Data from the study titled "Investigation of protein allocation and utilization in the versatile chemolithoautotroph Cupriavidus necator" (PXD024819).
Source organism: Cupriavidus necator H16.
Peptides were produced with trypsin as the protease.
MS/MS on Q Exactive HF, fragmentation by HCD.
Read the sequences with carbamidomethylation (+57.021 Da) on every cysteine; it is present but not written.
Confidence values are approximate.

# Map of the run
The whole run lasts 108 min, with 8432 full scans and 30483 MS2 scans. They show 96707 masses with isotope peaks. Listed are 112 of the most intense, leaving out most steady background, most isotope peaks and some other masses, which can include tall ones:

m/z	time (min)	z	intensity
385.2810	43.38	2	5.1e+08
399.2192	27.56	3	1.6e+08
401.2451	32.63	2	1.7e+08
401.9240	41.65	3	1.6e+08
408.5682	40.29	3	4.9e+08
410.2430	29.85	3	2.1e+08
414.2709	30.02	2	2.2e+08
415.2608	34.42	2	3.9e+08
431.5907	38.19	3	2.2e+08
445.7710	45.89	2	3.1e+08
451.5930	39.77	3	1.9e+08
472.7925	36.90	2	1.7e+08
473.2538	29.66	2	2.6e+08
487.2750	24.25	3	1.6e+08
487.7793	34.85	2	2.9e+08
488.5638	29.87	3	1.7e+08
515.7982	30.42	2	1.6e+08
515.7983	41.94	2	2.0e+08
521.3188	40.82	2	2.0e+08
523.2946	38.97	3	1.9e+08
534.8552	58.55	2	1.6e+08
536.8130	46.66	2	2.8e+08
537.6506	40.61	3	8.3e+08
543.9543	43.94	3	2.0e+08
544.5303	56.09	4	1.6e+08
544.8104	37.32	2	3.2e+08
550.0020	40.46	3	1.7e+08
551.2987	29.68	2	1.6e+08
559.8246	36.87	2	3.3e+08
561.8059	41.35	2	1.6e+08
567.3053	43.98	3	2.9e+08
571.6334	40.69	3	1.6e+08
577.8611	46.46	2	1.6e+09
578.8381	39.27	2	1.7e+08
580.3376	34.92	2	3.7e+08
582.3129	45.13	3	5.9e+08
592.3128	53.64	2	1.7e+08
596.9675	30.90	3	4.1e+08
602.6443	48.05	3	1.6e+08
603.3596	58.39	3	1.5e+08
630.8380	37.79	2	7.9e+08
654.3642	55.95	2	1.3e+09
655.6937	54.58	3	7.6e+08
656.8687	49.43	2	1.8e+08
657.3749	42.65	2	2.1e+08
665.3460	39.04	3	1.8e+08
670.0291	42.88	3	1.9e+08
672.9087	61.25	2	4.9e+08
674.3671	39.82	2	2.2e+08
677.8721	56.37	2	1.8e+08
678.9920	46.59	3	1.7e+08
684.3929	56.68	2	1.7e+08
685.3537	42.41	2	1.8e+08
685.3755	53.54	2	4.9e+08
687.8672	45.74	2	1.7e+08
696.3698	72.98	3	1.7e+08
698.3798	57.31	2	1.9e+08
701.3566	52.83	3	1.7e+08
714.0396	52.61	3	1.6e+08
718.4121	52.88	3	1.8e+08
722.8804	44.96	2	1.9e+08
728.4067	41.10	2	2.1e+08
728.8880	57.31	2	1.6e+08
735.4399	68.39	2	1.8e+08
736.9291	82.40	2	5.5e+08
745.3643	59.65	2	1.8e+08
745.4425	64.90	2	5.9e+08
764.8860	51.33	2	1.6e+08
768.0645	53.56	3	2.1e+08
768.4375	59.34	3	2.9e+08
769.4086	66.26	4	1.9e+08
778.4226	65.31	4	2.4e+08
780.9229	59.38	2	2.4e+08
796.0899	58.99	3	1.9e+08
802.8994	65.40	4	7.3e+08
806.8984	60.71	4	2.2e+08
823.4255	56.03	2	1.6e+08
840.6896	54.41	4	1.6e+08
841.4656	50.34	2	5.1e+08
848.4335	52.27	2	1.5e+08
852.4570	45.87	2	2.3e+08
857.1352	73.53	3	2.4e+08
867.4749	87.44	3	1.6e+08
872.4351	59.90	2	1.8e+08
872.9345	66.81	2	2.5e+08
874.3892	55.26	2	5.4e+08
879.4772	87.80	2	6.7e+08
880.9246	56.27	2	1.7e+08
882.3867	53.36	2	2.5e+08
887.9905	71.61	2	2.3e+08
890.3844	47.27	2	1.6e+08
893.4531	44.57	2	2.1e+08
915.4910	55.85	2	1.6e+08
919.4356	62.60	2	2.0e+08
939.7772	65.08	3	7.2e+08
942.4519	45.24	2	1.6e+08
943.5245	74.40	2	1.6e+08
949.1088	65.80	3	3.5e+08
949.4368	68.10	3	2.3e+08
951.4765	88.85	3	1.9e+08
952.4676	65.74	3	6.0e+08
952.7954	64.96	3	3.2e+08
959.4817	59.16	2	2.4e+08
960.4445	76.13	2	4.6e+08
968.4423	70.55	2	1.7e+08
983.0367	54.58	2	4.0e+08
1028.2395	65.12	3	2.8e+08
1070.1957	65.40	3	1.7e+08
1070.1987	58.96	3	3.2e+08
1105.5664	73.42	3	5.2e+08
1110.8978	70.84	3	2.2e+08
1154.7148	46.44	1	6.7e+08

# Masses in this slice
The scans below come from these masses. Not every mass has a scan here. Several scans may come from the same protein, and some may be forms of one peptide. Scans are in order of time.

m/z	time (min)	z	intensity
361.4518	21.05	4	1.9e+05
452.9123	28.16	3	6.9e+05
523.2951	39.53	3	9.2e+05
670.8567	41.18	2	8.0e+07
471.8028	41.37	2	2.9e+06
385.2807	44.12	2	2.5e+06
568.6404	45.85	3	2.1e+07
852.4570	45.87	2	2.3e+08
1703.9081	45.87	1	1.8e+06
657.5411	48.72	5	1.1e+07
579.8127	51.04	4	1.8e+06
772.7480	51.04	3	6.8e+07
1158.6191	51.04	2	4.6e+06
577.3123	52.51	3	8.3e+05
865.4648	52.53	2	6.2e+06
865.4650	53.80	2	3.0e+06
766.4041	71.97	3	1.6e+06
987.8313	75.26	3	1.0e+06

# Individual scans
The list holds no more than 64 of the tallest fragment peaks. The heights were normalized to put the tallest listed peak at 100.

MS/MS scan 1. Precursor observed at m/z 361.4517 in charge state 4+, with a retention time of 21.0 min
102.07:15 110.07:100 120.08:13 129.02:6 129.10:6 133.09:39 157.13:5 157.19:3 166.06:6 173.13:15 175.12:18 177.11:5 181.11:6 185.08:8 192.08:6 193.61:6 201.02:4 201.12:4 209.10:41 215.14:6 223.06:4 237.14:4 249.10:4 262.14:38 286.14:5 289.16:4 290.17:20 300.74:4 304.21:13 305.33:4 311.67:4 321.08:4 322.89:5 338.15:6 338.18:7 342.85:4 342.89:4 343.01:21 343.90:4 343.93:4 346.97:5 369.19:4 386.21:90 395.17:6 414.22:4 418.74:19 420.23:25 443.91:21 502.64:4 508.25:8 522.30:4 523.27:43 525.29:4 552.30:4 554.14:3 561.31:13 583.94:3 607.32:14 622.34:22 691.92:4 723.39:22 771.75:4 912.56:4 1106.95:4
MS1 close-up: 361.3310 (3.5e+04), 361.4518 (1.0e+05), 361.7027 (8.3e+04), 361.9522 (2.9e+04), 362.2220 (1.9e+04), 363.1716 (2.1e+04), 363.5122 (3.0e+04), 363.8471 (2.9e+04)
Top candidate: LAHEGVLTVHPNR (very high)
Protein: GntR family transcriptional regulator (H16_A3072, Q0K774)
What each peak is:
| m/z | ion |
|---|---|
| 110.07 | immonium H |
| 386.21 | y3 |
| 523.27 | y4 |
| 209.10 | internal-AH |
| 262.14 | y4(2+) |
| 420.23 | y11(3+) |
| 723.39 | y6 |
| 622.34 | y5 |
| 443.91 | y12(3+) |
| 418.74 | y7(2+) |
| 175.12 | y1 |
| 173.13 | internal-TV-CO |
| 607.32 | b6 |
| 561.31 | y10(2+) |
| 508.25 | b5 |
| 338.18 | internal-TVH |
| 193.61 | y3(2+) |
| 181.11 | internal-AH-CO |
| 215.14 | internal-LT |
| 338.15 | internal-AHE |
| 395.17 | internal-AHEG |
| 286.14 | internal-EGV |
| 157.13 | a2 |
| 289.16 | y2 |
| 201.12 | internal-TV |
| 311.67 | y5(2+) |
| 369.19 | y3-NH3 |
| 237.14 | internal-VH |
| 552.30 | y10-H2O(2+) |

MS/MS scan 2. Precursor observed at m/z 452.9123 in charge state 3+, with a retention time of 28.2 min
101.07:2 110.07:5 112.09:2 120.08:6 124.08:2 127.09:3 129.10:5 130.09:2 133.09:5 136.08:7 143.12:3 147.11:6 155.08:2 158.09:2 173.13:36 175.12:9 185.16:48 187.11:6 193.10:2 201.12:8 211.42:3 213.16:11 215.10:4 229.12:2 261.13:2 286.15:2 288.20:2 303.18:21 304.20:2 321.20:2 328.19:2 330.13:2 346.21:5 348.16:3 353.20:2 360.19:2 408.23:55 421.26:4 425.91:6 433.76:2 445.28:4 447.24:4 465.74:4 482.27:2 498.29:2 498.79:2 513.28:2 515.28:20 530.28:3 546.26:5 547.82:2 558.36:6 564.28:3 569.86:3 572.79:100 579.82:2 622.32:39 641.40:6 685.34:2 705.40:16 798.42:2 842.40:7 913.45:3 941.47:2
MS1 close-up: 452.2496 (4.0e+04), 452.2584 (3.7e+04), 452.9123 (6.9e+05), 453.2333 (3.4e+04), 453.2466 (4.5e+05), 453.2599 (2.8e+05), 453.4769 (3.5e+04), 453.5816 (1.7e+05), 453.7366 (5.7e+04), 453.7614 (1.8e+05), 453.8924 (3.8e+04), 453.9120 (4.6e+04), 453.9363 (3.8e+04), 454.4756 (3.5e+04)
Top candidate: LVDVDLRGGEQR (very high)
Protein: Glutathione S-transferase (H16_B0764, Q0K363)
What each peak is:
| m/z | ion |
|---|---|
| 572.79 | y10(2+) |
| 408.23 | y7(2+) |
| 185.16 | a2 |
| 622.32 | y11(2+) |
| 303.18 | y2 |
| 515.28 | y9(2+) |
| 213.16 | b2 |
| 175.12 | y1 |
| 201.12 | internal-DL-CO |
| 187.11 | internal-VD-CO |
| 546.26 | y5 |
| 465.74 | y8(2+) |
| 215.10 | internal-VD |
| 913.45 | y8-NH3 |
| 564.28 | y10-NH3(2+) |
| 330.13 | internal-DVD |
| 685.34 | y6-NH3 |
| 229.12 | internal-DL |
| 158.09 | y1-NH3 |
| 101.07 | immonium Q |
| 112.09 | immonium R-NH3 |
| 328.19 | b3 |
| 286.15 | y2-NH3 |
| 798.42 | y7-NH3 |

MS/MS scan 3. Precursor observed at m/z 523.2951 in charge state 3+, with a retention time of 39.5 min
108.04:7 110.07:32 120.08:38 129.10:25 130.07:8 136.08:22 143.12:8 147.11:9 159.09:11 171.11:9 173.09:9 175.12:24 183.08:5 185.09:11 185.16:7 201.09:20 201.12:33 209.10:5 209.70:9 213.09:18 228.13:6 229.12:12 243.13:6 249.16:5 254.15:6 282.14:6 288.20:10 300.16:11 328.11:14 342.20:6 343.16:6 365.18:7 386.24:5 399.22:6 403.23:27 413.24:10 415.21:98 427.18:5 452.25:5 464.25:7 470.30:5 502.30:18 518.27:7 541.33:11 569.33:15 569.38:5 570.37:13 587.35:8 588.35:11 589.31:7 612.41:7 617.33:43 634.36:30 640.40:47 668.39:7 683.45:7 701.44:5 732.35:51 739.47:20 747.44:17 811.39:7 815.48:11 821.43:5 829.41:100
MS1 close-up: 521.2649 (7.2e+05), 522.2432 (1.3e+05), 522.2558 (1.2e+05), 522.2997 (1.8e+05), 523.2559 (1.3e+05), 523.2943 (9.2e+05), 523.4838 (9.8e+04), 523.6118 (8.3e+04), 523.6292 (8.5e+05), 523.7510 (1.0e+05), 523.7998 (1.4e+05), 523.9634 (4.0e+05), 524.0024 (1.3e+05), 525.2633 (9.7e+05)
Top candidate: VKIEVAVPDDVVER (very high)
Protein: Nitrogen regulatory protein PII (glnK, Q0KEV0)
What each peak is:
| m/z | ion |
|---|---|
| 829.41 | y7 |
| 415.21 | y7(2+) |
| 732.35 | y6 |
| 640.40 | b6 |
| 617.33 | y5 |
| 201.12 | internal-EV-CO |
| 403.23 | y3 |
| 175.12 | y1 |
| 739.47 | b7 |
| 502.30 | y4 |
| 213.09 | internal-PD |
| 328.11 | internal-PDD |
| 229.12 | internal-EV |
| 185.09 | internal-PD-CO |
| 171.11 | internal-VA |
| 143.12 | internal-VA-CO |
| 612.41 | a6 |
| 811.39 | y7-H2O |
| 243.13 | internal-IE |
| 399.22 | internal-EVAV |
| 342.20 | internal-IEV |
| 427.18 | internal-VPDD |
| 470.30 | b4 |
Likely also present: EAVLGLVAM[Oxidation]K/2 at m/z 523.80, with y1 147.11, b2 201.09, b3 300.16, y3 365.18, b4 413.24, y4 464.25, y6 634.36, y7 747.44

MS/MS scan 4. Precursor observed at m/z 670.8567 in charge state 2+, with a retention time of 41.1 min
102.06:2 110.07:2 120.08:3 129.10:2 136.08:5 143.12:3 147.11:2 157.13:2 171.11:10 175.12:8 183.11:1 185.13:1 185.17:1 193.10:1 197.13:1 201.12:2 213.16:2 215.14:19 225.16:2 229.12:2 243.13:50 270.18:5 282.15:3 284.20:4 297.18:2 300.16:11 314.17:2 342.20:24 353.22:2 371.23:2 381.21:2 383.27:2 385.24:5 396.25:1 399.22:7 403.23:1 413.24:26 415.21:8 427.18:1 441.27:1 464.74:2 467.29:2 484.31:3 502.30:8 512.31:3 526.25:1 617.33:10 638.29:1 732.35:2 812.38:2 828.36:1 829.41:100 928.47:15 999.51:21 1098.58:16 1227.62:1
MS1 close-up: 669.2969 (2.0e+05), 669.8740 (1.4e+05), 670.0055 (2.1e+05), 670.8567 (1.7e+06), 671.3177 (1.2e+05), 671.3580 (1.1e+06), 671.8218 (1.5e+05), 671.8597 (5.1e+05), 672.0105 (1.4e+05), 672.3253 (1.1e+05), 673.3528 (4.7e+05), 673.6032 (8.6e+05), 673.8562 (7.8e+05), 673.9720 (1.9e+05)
Against scan 3, the neutral mass is about 227.16 Da lighter. Shared peaks include scan 3's y1, y3, y4, y5, y6, y7 and y7(2+). Shifted by that mass: scan 3's b4 to 243.13 (b2 here), b6 to 413.24 (b4 here), b7 to 512.31 (b5 here).
Top candidate: IEVAVPDDVVER (very high)
Protein: Nitrogen regulatory protein PII (glnK, Q0KEV0)
What each peak is:
| m/z | ion |
|---|---|
| 829.41 | y7 |
| 243.13 | b2 |
| 413.24 | b4 |
| 342.20 | b3 |
| 999.51 | y9 |
| 215.14 | a2 |
| 1098.58 | y10 |
| 928.47 | y8 |
| 300.16 | internal-EVA |
| 617.33 | y5 |
| 171.11 | internal-VA |
| 502.30 | y4 |
| 415.21 | y7(2+) |
| 175.12 | y1 |
| 399.22 | internal-EVAV |
| 385.24 | a4 |
| 270.18 | internal-VAV |
| 484.31 | a5 |
| 143.12 | internal-VA-CO |
| 512.31 | b5 |
| 282.15 | internal-EVA-H2O |
| 229.12 | internal-EV |
| 201.12 | internal-EV-CO |
| 732.35 | y6 |
| 464.74 | y8(2+) |
| 314.17 | internal-DVV |
| 102.06 | immonium E |
| 812.38 | y7-NH3 |
| 427.18 | internal-VPDD |
| 1227.62 | y11 |
| 526.25 | internal-PDDVV |
| 403.23 | y3 |
| 197.13 | internal-VP |

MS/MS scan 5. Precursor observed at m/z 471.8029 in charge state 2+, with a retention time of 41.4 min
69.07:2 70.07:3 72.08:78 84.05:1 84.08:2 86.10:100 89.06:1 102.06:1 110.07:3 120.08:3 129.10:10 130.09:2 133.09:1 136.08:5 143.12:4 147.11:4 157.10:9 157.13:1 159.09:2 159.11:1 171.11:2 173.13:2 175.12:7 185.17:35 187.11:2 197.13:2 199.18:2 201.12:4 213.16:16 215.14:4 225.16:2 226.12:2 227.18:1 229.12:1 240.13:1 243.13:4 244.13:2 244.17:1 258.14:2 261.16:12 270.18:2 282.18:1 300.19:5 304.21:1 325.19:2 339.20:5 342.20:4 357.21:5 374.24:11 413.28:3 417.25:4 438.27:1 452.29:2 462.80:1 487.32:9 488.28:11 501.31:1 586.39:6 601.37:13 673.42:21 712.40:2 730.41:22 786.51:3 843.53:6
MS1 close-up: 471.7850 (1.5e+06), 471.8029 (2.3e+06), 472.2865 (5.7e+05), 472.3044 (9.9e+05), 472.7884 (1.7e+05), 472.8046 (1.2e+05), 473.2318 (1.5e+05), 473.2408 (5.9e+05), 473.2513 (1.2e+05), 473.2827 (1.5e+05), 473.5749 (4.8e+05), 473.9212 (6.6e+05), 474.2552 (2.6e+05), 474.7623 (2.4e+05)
Top candidate: VGISVILNK (very high)
Protein: Response regulator transcription factor (H16_B2087, Q0JZF5)
What each peak is:
| m/z | ion |
|---|---|
| 86.10 | immonium L/I |
| 72.08 | immonium V |
| 673.42 | y6 |
| 261.16 | y2 |
| 374.24 | y3 |
| 129.10 | a2 |
| 157.10 | b2 |
| 487.32 | y4 |
| 586.39 | y5 |
| 843.53 | y8 |
| 339.20 | b4-H2O |
| 300.19 | internal-ISV |
| 357.21 | b4 |
| 147.11 | y1 |
| 201.12 | internal-IS |
| 143.12 | internal-GI-CO |
| 413.28 | internal-ISVI |
| 786.51 | y7 |
| 270.18 | b3 |
| 258.14 | internal-GIS |
| 187.11 | internal-SV |
| 171.11 | internal-GI |
| 244.13 | y2-NH3 |
| 173.13 | internal-IS-CO |
| 199.18 | internal-IL-CO |
| 84.08 | immonium K-NH3 |
| 130.09 | y1-NH3 |
| 282.18 | internal-ISV-H2O |
| 438.27 | b5-H2O |
| 227.18 | internal-IL |
| 240.13 | internal-GIS-H2O |
| 159.11 | internal-SV-CO |
| 462.80 | prec-H2O(2+) |
| 244.17 | y4(2+) |
Likely also present: VLELALER/2 at m/z 471.78, with y1 175.12, b2 213.16, b3 342.20, y3 417.25, y4 488.28, y5 601.37, y6 730.41

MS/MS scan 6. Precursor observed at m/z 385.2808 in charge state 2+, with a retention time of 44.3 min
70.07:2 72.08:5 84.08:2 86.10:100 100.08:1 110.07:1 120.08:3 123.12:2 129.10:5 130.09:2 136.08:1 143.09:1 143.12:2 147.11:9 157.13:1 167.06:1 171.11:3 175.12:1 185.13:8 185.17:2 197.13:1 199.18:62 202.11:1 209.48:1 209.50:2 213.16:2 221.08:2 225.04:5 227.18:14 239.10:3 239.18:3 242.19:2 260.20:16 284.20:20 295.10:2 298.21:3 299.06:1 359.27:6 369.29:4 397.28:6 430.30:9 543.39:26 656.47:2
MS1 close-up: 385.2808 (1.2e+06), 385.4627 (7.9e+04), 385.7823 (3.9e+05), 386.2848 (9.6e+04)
Top candidate: LIIAVIK (very high)
Protein: Nitrogen regulatory protein PII (glnK, Q0KEV0)
What each peak is:
| m/z | ion |
|---|---|
| 86.10 | immonium L/I |
| 199.18 | a2 |
| 543.39 | y5 |
| 284.20 | internal-IAV |
| 260.20 | y2 |
| 227.18 | b2 |
| 430.30 | y4 |
| 147.11 | y1 |
| 185.13 | internal-IA |
| 359.27 | y3 |
| 397.28 | internal-IIAV |
| 72.08 | immonium V |
| 129.10 | y1-H2O |
| 298.21 | internal-IIA |
| 171.11 | internal-AV |
| 143.12 | internal-AV-CO |
| 242.19 | y2-H2O |
| 656.47 | y6 |
| 84.08 | immonium K-NH3 |
| 185.17 | internal-VI-CO |
| 130.09 | y1-NH3 |
| 213.16 | internal-VI |
| 157.13 | internal-IA-CO |

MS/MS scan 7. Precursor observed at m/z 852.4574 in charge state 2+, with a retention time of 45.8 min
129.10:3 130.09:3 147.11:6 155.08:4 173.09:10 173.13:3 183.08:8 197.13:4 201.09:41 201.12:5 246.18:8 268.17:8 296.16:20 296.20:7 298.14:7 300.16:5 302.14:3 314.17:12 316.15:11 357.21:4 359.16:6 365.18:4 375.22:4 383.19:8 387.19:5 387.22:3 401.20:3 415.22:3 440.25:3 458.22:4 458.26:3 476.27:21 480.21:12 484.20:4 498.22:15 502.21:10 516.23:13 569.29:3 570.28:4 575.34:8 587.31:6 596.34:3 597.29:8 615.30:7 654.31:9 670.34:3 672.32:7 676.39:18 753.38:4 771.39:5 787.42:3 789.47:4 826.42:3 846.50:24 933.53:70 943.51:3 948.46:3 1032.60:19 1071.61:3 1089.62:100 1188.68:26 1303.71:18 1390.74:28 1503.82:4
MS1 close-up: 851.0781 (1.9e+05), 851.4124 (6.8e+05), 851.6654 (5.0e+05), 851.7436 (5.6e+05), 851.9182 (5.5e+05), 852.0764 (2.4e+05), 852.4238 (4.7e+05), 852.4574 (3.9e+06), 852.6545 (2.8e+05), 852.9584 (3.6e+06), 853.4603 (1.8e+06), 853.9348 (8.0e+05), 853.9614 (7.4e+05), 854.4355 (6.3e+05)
Top candidate: EALSDVGVSGITVTEVK (very high)
Protein: Nitrogen regulatory protein PII (glnK, Q0KEV0)
What each peak is:
| m/z | ion |
|---|---|
| 1089.62 | y11 |
| 933.53 | y9 |
| 201.09 | b2 |
| 1390.74 | y14 |
| 1188.68 | y12 |
| 846.50 | y8 |
| 476.27 | y4 |
| 296.16 | b3-H2O |
| 1032.60 | y10 |
| 1303.71 | y13 |
| 676.39 | y6 |
| 498.22 | b5-H2O |
| 516.23 | b5 |
| 314.17 | b3 |
| 316.15 | internal-LSD |
| 173.09 | a2 |
| 654.31 | b7-H2O |
| 246.18 | y2 |
| 383.19 | b4-H2O |
| 183.08 | b2-H2O |
| 575.34 | y5 |
| 597.29 | b6-H2O |
| 672.32 | b7 |
| 298.14 | internal-LSD-H2O |
| 615.30 | b6 |
| 587.31 | a6 |
| 147.11 | y1 |
| 359.16 | internal-SDVG |
| 201.12 | internal-LS |
| 771.39 | b8 |
| 387.19 | internal-ALSD |
| 375.22 | y3 |
| 753.38 | b8-H2O |
| 789.47 | y7 |
| 357.21 | y3-H2O |
| 1503.82 | y15 |
| 401.20 | b4 |
| 458.26 | y4-H2O |
| 302.14 | internal-SDV |
| 1071.61 | y11-H2O |
| 129.10 | y1-H2O |
| 415.22 | internal-LSDV |
| 130.09 | y1-NH3 |
| 173.13 | internal-LS-CO |

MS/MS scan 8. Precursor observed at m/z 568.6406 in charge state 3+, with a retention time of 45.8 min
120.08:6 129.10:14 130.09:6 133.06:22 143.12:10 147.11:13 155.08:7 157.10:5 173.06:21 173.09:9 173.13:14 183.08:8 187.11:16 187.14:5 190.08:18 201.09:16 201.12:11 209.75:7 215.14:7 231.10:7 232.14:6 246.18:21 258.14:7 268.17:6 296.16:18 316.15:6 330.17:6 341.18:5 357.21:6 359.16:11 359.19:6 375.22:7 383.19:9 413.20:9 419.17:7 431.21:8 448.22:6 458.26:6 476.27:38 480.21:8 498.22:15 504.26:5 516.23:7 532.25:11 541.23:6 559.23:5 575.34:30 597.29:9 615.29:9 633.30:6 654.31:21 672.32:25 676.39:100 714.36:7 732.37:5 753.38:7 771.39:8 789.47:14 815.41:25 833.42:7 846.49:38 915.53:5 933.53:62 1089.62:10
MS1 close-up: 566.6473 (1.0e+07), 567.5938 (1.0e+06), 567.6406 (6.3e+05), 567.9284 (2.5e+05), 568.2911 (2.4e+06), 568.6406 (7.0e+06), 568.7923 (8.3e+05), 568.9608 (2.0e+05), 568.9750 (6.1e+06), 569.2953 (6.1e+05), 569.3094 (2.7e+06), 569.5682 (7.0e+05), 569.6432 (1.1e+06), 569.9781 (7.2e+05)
The same neutral mass as scan 7, at another charge and at about the same time. Shared peaks include that scan's y3, y4, y5, y6, y7, y8, y9 and y11.
Top candidate: EALSDVGVSGITVTEVK (very high)
Protein: Nitrogen regulatory protein PII (glnK, Q0KEV0)
What each peak is:
| m/z | ion |
|---|---|
| 676.39 | y6 |
| 933.53 | y9 |
| 476.27 | y4 |
| 846.49 | y8 |
| 575.34 | y5 |
| 672.32 | b7 |
| 654.31 | b7-H2O |
| 246.18 | y2 |
| 296.16 | b3-H2O |
| 187.11 | internal-VS |
| 201.09 | b2 |
| 498.22 | b5-H2O |
| 129.10 | y1-H2O |
| 789.47 | y7 |
| 173.13 | internal-LS-CO |
| 147.11 | y1 |
| 201.12 | internal-LS |
| 359.16 | internal-SDVG |
| 1089.62 | y11 |
| 597.29 | b6-H2O |
| 383.19 | b4-H2O |
| 173.09 | a2 |
| 183.08 | b2-H2O |
| 431.21 | internal-TVTE |
| 771.39 | b8 |
| 516.23 | b5 |
| 231.10 | internal-TE |
| 258.14 | internal-SGI |
| 753.38 | b8-H2O |
| 215.14 | internal-IT |
| 375.22 | y3 |
| 357.21 | y3-H2O |
| 330.17 | internal-VTE |
| 130.09 | y1-NH3 |
| 316.15 | internal-LSD |
| 458.26 | y4-H2O |
| 359.19 | internal-SGIT |
| 157.10 | internal-VG |
| 187.14 | internal-IT-CO |

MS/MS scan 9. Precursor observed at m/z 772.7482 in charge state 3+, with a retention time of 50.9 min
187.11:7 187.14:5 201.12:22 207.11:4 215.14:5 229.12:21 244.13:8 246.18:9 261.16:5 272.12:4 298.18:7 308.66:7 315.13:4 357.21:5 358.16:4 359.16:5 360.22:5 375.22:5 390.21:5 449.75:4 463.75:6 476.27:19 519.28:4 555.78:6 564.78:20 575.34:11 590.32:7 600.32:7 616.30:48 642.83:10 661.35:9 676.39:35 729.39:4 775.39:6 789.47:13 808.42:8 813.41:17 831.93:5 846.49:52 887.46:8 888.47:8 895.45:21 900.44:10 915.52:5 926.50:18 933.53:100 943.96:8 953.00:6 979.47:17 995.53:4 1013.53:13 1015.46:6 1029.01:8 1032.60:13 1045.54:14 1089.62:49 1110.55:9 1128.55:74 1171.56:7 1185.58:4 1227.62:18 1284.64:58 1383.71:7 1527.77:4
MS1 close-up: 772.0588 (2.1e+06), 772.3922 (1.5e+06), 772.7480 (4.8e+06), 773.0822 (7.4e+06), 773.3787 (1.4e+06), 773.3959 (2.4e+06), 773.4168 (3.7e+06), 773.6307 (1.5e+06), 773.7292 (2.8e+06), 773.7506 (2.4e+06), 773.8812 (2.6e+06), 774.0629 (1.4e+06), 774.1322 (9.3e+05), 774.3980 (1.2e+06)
Against scan 7, this peptide measures about 612.32 Da heavier. Shared peaks include that scan's y4, y5, y6, y7, y8, y9, y10 and y11. Shifted by that mass: that scan's b2 to 813.41 (b7 here), b3 to 926.50 (b8 here), b4 to 1013.53 (b9 here), b5 to 1128.55 (b10 here), b6 to 1227.62 (b11 here).
Top candidate: LDEVREALSDVGVSGITVTEVK (very high)
Protein: Nitrogen regulatory protein PII (glnK, Q0KEV0)
What each peak is:
| m/z | ion |
|---|---|
| 933.53 | y9 |
| 1128.55 | b10 |
| 1284.64 | b12 |
| 846.49 | y8 |
| 1089.62 | y11 |
| 676.39 | y6 |
| 201.12 | a2 |
| 229.12 | b2 |
| 564.78 | b10(2+) |
| 476.27 | y4 |
| 926.50 | b8 |
| 1227.62 | b11 |
| 813.41 | b7 |
| 789.47 | y7 |
| 1013.53 | b9 |
| 1032.60 | y10 |
| 575.34 | y5 |
| 642.83 | b12(2+) |
| 246.18 | y2 |
| 1110.55 | b10-H2O |
| 244.13 | internal-GVS |
| 1383.71 | b13 |
| 187.11 | internal-VS |
| 555.78 | b10-H2O(2+) |
| 463.75 | b8(2+) |
| 375.22 | y3 |
| 359.16 | internal-SDVG |
| 915.52 | y9-H2O |
| 357.21 | y3-H2O |
| 995.53 | b9-H2O |
| 1527.77 | b15 |
| 358.16 | b3 |
| 272.12 | internal-DVG |
Likely also present: ITTINAAAGTGSFNVSFAAGDVTK/3 at m/z 771.73, with b2 215.14, y5 519.28, y6 590.32, y7 661.35, y8 808.42, y9 895.45

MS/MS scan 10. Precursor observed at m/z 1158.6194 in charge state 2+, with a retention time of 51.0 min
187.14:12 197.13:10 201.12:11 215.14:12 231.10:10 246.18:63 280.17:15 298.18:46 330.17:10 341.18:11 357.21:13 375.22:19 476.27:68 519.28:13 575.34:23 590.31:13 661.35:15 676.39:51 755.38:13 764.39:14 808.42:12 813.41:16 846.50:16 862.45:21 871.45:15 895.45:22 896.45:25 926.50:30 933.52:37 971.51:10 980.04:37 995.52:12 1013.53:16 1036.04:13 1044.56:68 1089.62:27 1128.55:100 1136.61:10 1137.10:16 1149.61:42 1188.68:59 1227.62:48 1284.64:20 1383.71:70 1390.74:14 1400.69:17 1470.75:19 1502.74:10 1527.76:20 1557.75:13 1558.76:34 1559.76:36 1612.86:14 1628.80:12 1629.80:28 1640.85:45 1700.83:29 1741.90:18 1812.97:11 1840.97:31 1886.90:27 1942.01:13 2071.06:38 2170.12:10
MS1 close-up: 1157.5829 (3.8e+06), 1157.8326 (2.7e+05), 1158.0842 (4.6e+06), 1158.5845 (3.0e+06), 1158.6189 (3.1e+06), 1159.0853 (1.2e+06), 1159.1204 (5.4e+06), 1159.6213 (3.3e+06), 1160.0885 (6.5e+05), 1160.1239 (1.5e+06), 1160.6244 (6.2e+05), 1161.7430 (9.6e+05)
Same neutral mass as scan 9, in a different charge state and at about the same time. The peaks in common include that scan's y2, y3, y4, y5, y6, y8, y9 and y11.
Top candidate: LDEVREALSDVGVSGITVTEVK (very high)
Protein: Nitrogen regulatory protein PII (glnK, Q0KEV0)
What each peak is:
| m/z | ion |
|---|---|
| 1128.55 | b10 |
| 1383.71 | b13 |
| 1044.56 | y20(2+) |
| 476.27 | y4 |
| 246.18 | y2 |
| 1188.68 | y12 |
| 676.39 | y6 |
| 1227.62 | b11 |
| 1640.85 | b16 |
| 1149.61 | prec-H2O(2+) |
| 2071.06 | b20 |
| 933.52 | y9 |
| 980.04 | y19(2+) |
| 1840.97 | b18 |
| 926.50 | b8 |
| 1089.62 | y11 |
| 575.34 | y5 |
| 862.45 | b17-H2O(2+) |
| 1284.64 | b12 |
| 1527.76 | b15 |
| 375.22 | y3 |
| 1470.75 | b14 |
| 1741.90 | b17 |
| 813.41 | b7 |
| 1013.53 | b9 |
| 846.50 | y8 |
| 871.45 | b17(2+) |
| 1612.86 | a16 |
| 1390.74 | y14 |
| 764.39 | b15(2+) |
| 357.21 | y3-H2O |
| 755.38 | b15-H2O(2+) |
| 1942.01 | b19 |
| 1036.04 | b20(2+) |
| 995.52 | b9-H2O |
| 1812.97 | a18 |
| 201.12 | a2 |
| 330.17 | a3 |
| 231.10 | internal-TE |
| 971.51 | b19(2+) |
| 2170.12 | b21 |
Likely also present: ITTINAAAGTGSFNVSFAAGDVTK/2 at m/z 1157.09, with b2 215.14, y5 519.28, y6 590.31, y7 661.35, y8 808.42, y9 895.45, y16 1557.75, y17 1628.80

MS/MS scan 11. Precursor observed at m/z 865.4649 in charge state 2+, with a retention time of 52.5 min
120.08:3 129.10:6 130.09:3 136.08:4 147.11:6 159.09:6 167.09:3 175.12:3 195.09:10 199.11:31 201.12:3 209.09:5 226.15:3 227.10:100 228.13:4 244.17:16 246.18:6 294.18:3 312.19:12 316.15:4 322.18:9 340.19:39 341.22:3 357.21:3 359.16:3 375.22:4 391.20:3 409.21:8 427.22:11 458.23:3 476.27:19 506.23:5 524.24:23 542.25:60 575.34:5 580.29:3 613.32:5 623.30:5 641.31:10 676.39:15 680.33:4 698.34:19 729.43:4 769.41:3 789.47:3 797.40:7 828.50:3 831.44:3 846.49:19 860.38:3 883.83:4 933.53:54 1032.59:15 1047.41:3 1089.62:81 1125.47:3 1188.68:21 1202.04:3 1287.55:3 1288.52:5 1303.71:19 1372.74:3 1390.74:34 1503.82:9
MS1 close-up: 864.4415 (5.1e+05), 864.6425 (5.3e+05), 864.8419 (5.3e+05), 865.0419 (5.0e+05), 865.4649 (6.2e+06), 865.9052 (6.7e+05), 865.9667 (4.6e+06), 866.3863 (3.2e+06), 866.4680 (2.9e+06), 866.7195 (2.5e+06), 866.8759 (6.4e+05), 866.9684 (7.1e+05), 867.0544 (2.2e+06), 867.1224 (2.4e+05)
Compared with scan 7, the neutral mass is about 26.01 Da heavier. The peaks in common include scan 7's y8, y9, y10, y11, y12, y13, y14 and y15. Moved by the same mass: that scan's b2 to 227.10, b3 to 340.19, b4 to 427.22, b5 to 542.25, b6 to 641.31.
Top candidate: [Delta:H(2)C(2)]-EALSDVGVSGITVTEVK (high)
Protein: Nitrogen regulatory protein PII (glnK, Q0KEV0)
What each peak is:
| m/z | ion |
|---|---|
| 227.10 | b2 |
| 1089.62 | y11 |
| 542.25 | b5 |
| 933.53 | y9 |
| 340.19 | b3 |
| 1390.74 | y14 |
| 199.11 | a2 |
| 524.24 | b5-H2O |
| 1188.68 | y12 |
| 698.34 | b7 |
| 476.27 | y4 |
| 846.49 | y8 |
| 1303.71 | y13 |
| 676.39 | y6 |
| 1032.59 | y10 |
| 312.19 | a3 |
| 427.22 | b4 |
| 641.31 | b6 |
| 1503.82 | y15 |
| 322.18 | b3-H2O |
| 409.21 | b4-H2O |
| 797.40 | b8 |
| 246.18 | y2 |
| 147.11 | y1 |
| 129.10 | y1-H2O |
| 209.09 | b2-H2O |
| 623.30 | b6-H2O |
| 613.32 | a6 |
| 575.34 | y5 |
| 680.33 | b7-H2O |
| 375.22 | y3 |
| 316.15 | internal-LSD |
| 769.41 | a8 |
| 357.21 | y3-H2O |
| 201.12 | internal-LS |
| 130.09 | y1-NH3 |
| 1372.74 | y14-H2O |
| 359.16 | internal-SDVG |
| 789.47 | y7 |

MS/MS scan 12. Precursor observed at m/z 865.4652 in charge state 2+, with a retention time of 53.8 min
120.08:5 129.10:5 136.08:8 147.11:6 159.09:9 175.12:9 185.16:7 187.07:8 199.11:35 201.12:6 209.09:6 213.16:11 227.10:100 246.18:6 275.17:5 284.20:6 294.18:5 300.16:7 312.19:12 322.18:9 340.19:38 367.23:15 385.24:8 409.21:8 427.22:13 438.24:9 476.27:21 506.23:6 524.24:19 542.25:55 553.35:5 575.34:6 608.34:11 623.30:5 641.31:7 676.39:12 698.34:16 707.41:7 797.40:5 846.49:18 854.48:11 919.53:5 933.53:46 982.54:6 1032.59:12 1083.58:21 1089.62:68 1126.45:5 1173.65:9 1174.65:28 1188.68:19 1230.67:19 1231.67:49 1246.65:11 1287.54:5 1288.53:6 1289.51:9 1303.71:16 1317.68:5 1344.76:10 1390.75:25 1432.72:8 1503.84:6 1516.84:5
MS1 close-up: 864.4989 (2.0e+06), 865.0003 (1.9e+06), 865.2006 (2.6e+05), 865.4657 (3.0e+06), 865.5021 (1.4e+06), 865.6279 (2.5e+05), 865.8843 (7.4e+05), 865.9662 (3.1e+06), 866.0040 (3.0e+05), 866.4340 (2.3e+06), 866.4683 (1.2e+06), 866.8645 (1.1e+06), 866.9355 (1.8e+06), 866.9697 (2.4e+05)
The same precursor as scan 11. Recurring here: scan 11's y8, y9, y10, y11, y12, y13, y14 and y15.
Top candidate: [Delta:H(2)C(2)]-EALSDVGVSGITVTEVK (high)
Protein: Nitrogen regulatory protein PII (glnK, Q0KEV0)
What each peak is:
| m/z | ion |
|---|---|
| 227.10 | b2 |
| 1089.62 | y11 |
| 542.25 | b5 |
| 933.53 | y9 |
| 340.19 | b3 |
| 199.11 | a2 |
| 1390.75 | y14 |
| 476.27 | y4 |
| 524.24 | b5-H2O |
| 1188.68 | y12 |
| 846.49 | y8 |
| 698.34 | b7 |
| 1303.71 | y13 |
| 427.22 | b4 |
| 676.39 | y6 |
| 312.19 | a3 |
| 1032.59 | y10 |
| 322.18 | b3-H2O |
| 409.21 | b4-H2O |
| 641.31 | b6 |
| 147.11 | y1 |
| 1503.84 | y15 |
| 201.12 | internal-LS |
| 246.18 | y2 |
| 575.34 | y5 |
| 209.09 | b2-H2O |
| 623.30 | b6-H2O |
| 129.10 | y1-H2O |
| 797.40 | b8 |

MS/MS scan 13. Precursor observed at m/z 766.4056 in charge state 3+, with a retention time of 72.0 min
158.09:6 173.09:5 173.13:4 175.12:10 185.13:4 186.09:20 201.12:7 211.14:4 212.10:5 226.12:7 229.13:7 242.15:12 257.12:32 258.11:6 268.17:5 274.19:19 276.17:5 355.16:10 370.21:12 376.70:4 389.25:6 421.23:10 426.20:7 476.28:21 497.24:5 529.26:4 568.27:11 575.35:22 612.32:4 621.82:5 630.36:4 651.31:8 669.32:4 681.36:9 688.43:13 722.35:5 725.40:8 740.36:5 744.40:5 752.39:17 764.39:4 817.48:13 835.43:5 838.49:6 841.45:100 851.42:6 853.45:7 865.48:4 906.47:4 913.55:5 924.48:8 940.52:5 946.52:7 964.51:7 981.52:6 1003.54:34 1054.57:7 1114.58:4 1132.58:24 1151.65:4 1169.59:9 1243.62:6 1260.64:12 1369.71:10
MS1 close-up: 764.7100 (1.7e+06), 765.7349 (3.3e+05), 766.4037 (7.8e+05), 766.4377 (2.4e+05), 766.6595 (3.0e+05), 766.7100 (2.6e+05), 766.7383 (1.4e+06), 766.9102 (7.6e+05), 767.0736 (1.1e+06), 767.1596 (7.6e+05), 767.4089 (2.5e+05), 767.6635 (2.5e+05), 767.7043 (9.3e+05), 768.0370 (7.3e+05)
Top candidate: ATPQEAAALALQEGEEIVSLTR (very high)
Protein: GntR family transcriptional regulator (H16_A0310, Q0KEW0)
What each peak is:
| m/z | ion |
|---|---|
| 841.45 | y16-H2O(2+) |
| 1003.54 | y9 |
| 1132.58 | y10 |
| 575.35 | y5 |
| 476.28 | y4 |
| 688.43 | y6 |
| 817.48 | y7 |
| 1260.64 | y11 |
| 242.15 | a3 |
| 568.27 | internal-PQEAAA |
| 175.12 | y1 |
| 355.16 | internal-PQE |
| 924.48 | b10 |
| 651.31 | b7-H2O |
| 946.52 | y8 |
| 226.12 | internal-PQ |
| 201.12 | internal-SL |
| 853.45 | b9 |
| 426.20 | internal-PQEA |
| 158.09 | y1-NH3 |
| 258.11 | internal-QE |
| 389.25 | y3 |
| 1243.62 | y11-NH3 |
| 740.36 | b8 |
| 276.17 | y2 |
| 621.82 | y11-H2O(2+) |
| 173.09 | b2 |
| 497.24 | internal-PQEAA |
| 722.35 | b8-H2O |
| 835.43 | b9-H2O |
| 185.13 | internal-AL |
| 1114.58 | y10-H2O |
| 906.47 | b10-H2O |
| 669.32 | b7 |
| 173.13 | internal-SL-CO |
Likely also present: NAALPILCAGLLTADTVSLDNVPNLQDVR/4 at m/z 766.66, with b2 186.09, b3 257.12, y2 274.19, b4 370.21, y5 630.36, y6 744.40, y8 940.52, b10 981.52, y9 1054.57, y10 1169.59, y12 1369.71

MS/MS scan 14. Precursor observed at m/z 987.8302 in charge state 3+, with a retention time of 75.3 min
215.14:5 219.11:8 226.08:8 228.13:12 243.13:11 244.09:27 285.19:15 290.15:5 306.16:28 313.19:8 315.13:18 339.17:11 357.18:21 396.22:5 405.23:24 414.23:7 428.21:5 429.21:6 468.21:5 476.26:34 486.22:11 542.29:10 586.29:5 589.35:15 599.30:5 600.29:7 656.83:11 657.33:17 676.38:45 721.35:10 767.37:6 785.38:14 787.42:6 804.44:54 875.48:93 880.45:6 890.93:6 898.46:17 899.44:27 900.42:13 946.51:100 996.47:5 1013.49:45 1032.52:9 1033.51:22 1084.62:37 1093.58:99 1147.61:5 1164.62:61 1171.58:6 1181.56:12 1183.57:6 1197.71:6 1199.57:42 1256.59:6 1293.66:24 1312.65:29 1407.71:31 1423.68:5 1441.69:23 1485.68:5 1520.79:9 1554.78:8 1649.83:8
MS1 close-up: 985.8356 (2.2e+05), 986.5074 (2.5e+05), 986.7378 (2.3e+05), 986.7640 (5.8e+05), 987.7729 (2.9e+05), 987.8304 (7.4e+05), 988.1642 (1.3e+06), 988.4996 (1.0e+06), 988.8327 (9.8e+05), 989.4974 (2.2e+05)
Top candidate: AAGLTQDQLDWIELNEAFAAQSLAVMR (very high)
Protein: acetyl-CoA C-acyltransferase (E6A55_02335, A0AAE5ZC13)
What each peak is:
| m/z | ion |
|---|---|
| 946.51 | y9 |
| 1093.58 | y10 |
| 875.48 | y8 |
| 1164.62 | y11 |
| 804.44 | y7 |
| 676.38 | y6 |
| 1013.49 | b10 |
| 1199.57 | b11 |
| 476.26 | y4 |
| 1407.71 | y13 |
| 1312.65 | b12 |
| 306.16 | y2 |
| 244.09 | internal-QD |
| 1293.66 | y12 |
| 405.23 | y3 |
| 1441.69 | b13 |
| 357.18 | internal-DQL |
| 315.13 | internal-NEA |
| 657.33 | b7 |
| 898.46 | b9 |
| 589.35 | y5 |
| 285.19 | a4 |
| 785.38 | b8 |
| 1181.56 | b11-H2O |
| 228.13 | internal-LN |
| 243.13 | internal-IE |
| 486.22 | internal-ELNE |
| 542.29 | b6 |
| 1032.52 | y18(2+) |
| 1520.79 | y14 |
| 1649.83 | y15 |
| 1554.78 | b14 |
| 219.11 | internal-AF |
| 313.19 | b4 |
| 414.23 | b5 |
| 767.37 | b8-H2O |
| 880.45 | b9-H2O |
| 429.21 | internal-WIE |
| 1171.58 | a11 |
| 787.42 | y7-NH3 |
| 396.22 | b5-H2O |
| 215.14 | internal-LT |
| 290.15 | internal-AFA |
| 996.47 | b10-NH3 |
| 1423.68 | b13-H2O |
| 428.21 | internal-LNEA |

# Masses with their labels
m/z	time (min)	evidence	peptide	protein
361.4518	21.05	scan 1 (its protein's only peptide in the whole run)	LAHEGVLTVHPNR	GntR family transcriptional regulator (Q0K774) (rests on one peptide)
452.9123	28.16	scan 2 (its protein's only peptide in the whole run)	LVDVDLRGGEQR	Glutathione S-transferase (Q0K363) (rests on one peptide)
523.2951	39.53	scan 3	VKIEVAVPDDVVER	glnK
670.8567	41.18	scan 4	IEVAVPDDVVER	glnK
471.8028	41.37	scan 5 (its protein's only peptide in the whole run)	VGISVILNK	Response regulator transcription factor (Q0JZF5) (rests on one peptide)
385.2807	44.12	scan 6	LIIAVIK	glnK
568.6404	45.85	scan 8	EALSDVGVSGITVTEVK	glnK
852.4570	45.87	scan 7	EALSDVGVSGITVTEVK	glnK
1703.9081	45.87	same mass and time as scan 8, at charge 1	EALSDVGVSGITVTEVK	glnK
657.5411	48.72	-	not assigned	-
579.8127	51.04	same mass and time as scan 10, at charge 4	LDEVREALSDVGVSGITVTEVK	glnK
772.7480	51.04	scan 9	LDEVREALSDVGVSGITVTEVK	glnK
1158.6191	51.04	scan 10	LDEVREALSDVGVSGITVTEVK	glnK
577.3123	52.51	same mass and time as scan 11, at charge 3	[Delta:H(2)C(2)]-EALSDVGVSGITVTEVK	glnK
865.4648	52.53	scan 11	[Delta:H(2)C(2)]-EALSDVGVSGITVTEVK	glnK
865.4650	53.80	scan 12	[Delta:H(2)C(2)]-EALSDVGVSGITVTEVK	glnK
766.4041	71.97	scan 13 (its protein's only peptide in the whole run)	ATPQEAAALALQEGEEIVSLTR	GntR family transcriptional regulator (Q0KEW0) (rests on one peptide)
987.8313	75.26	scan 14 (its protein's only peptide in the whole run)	AAGLTQDQLDWIELNEAFAAQSLAVMR	acetyl-CoA C-acyltransferase (A0AAE5ZC13) (rests on one peptide)

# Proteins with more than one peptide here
- Scans 3, 4, 6, 7, 8, 9, 10, 11 and 12: 5 peptides of Nitrogen regulatory protein PII (glnK, Q0KEV0). These scans cover residues 3-9, 13-34 and 59-72 of its 112 residues.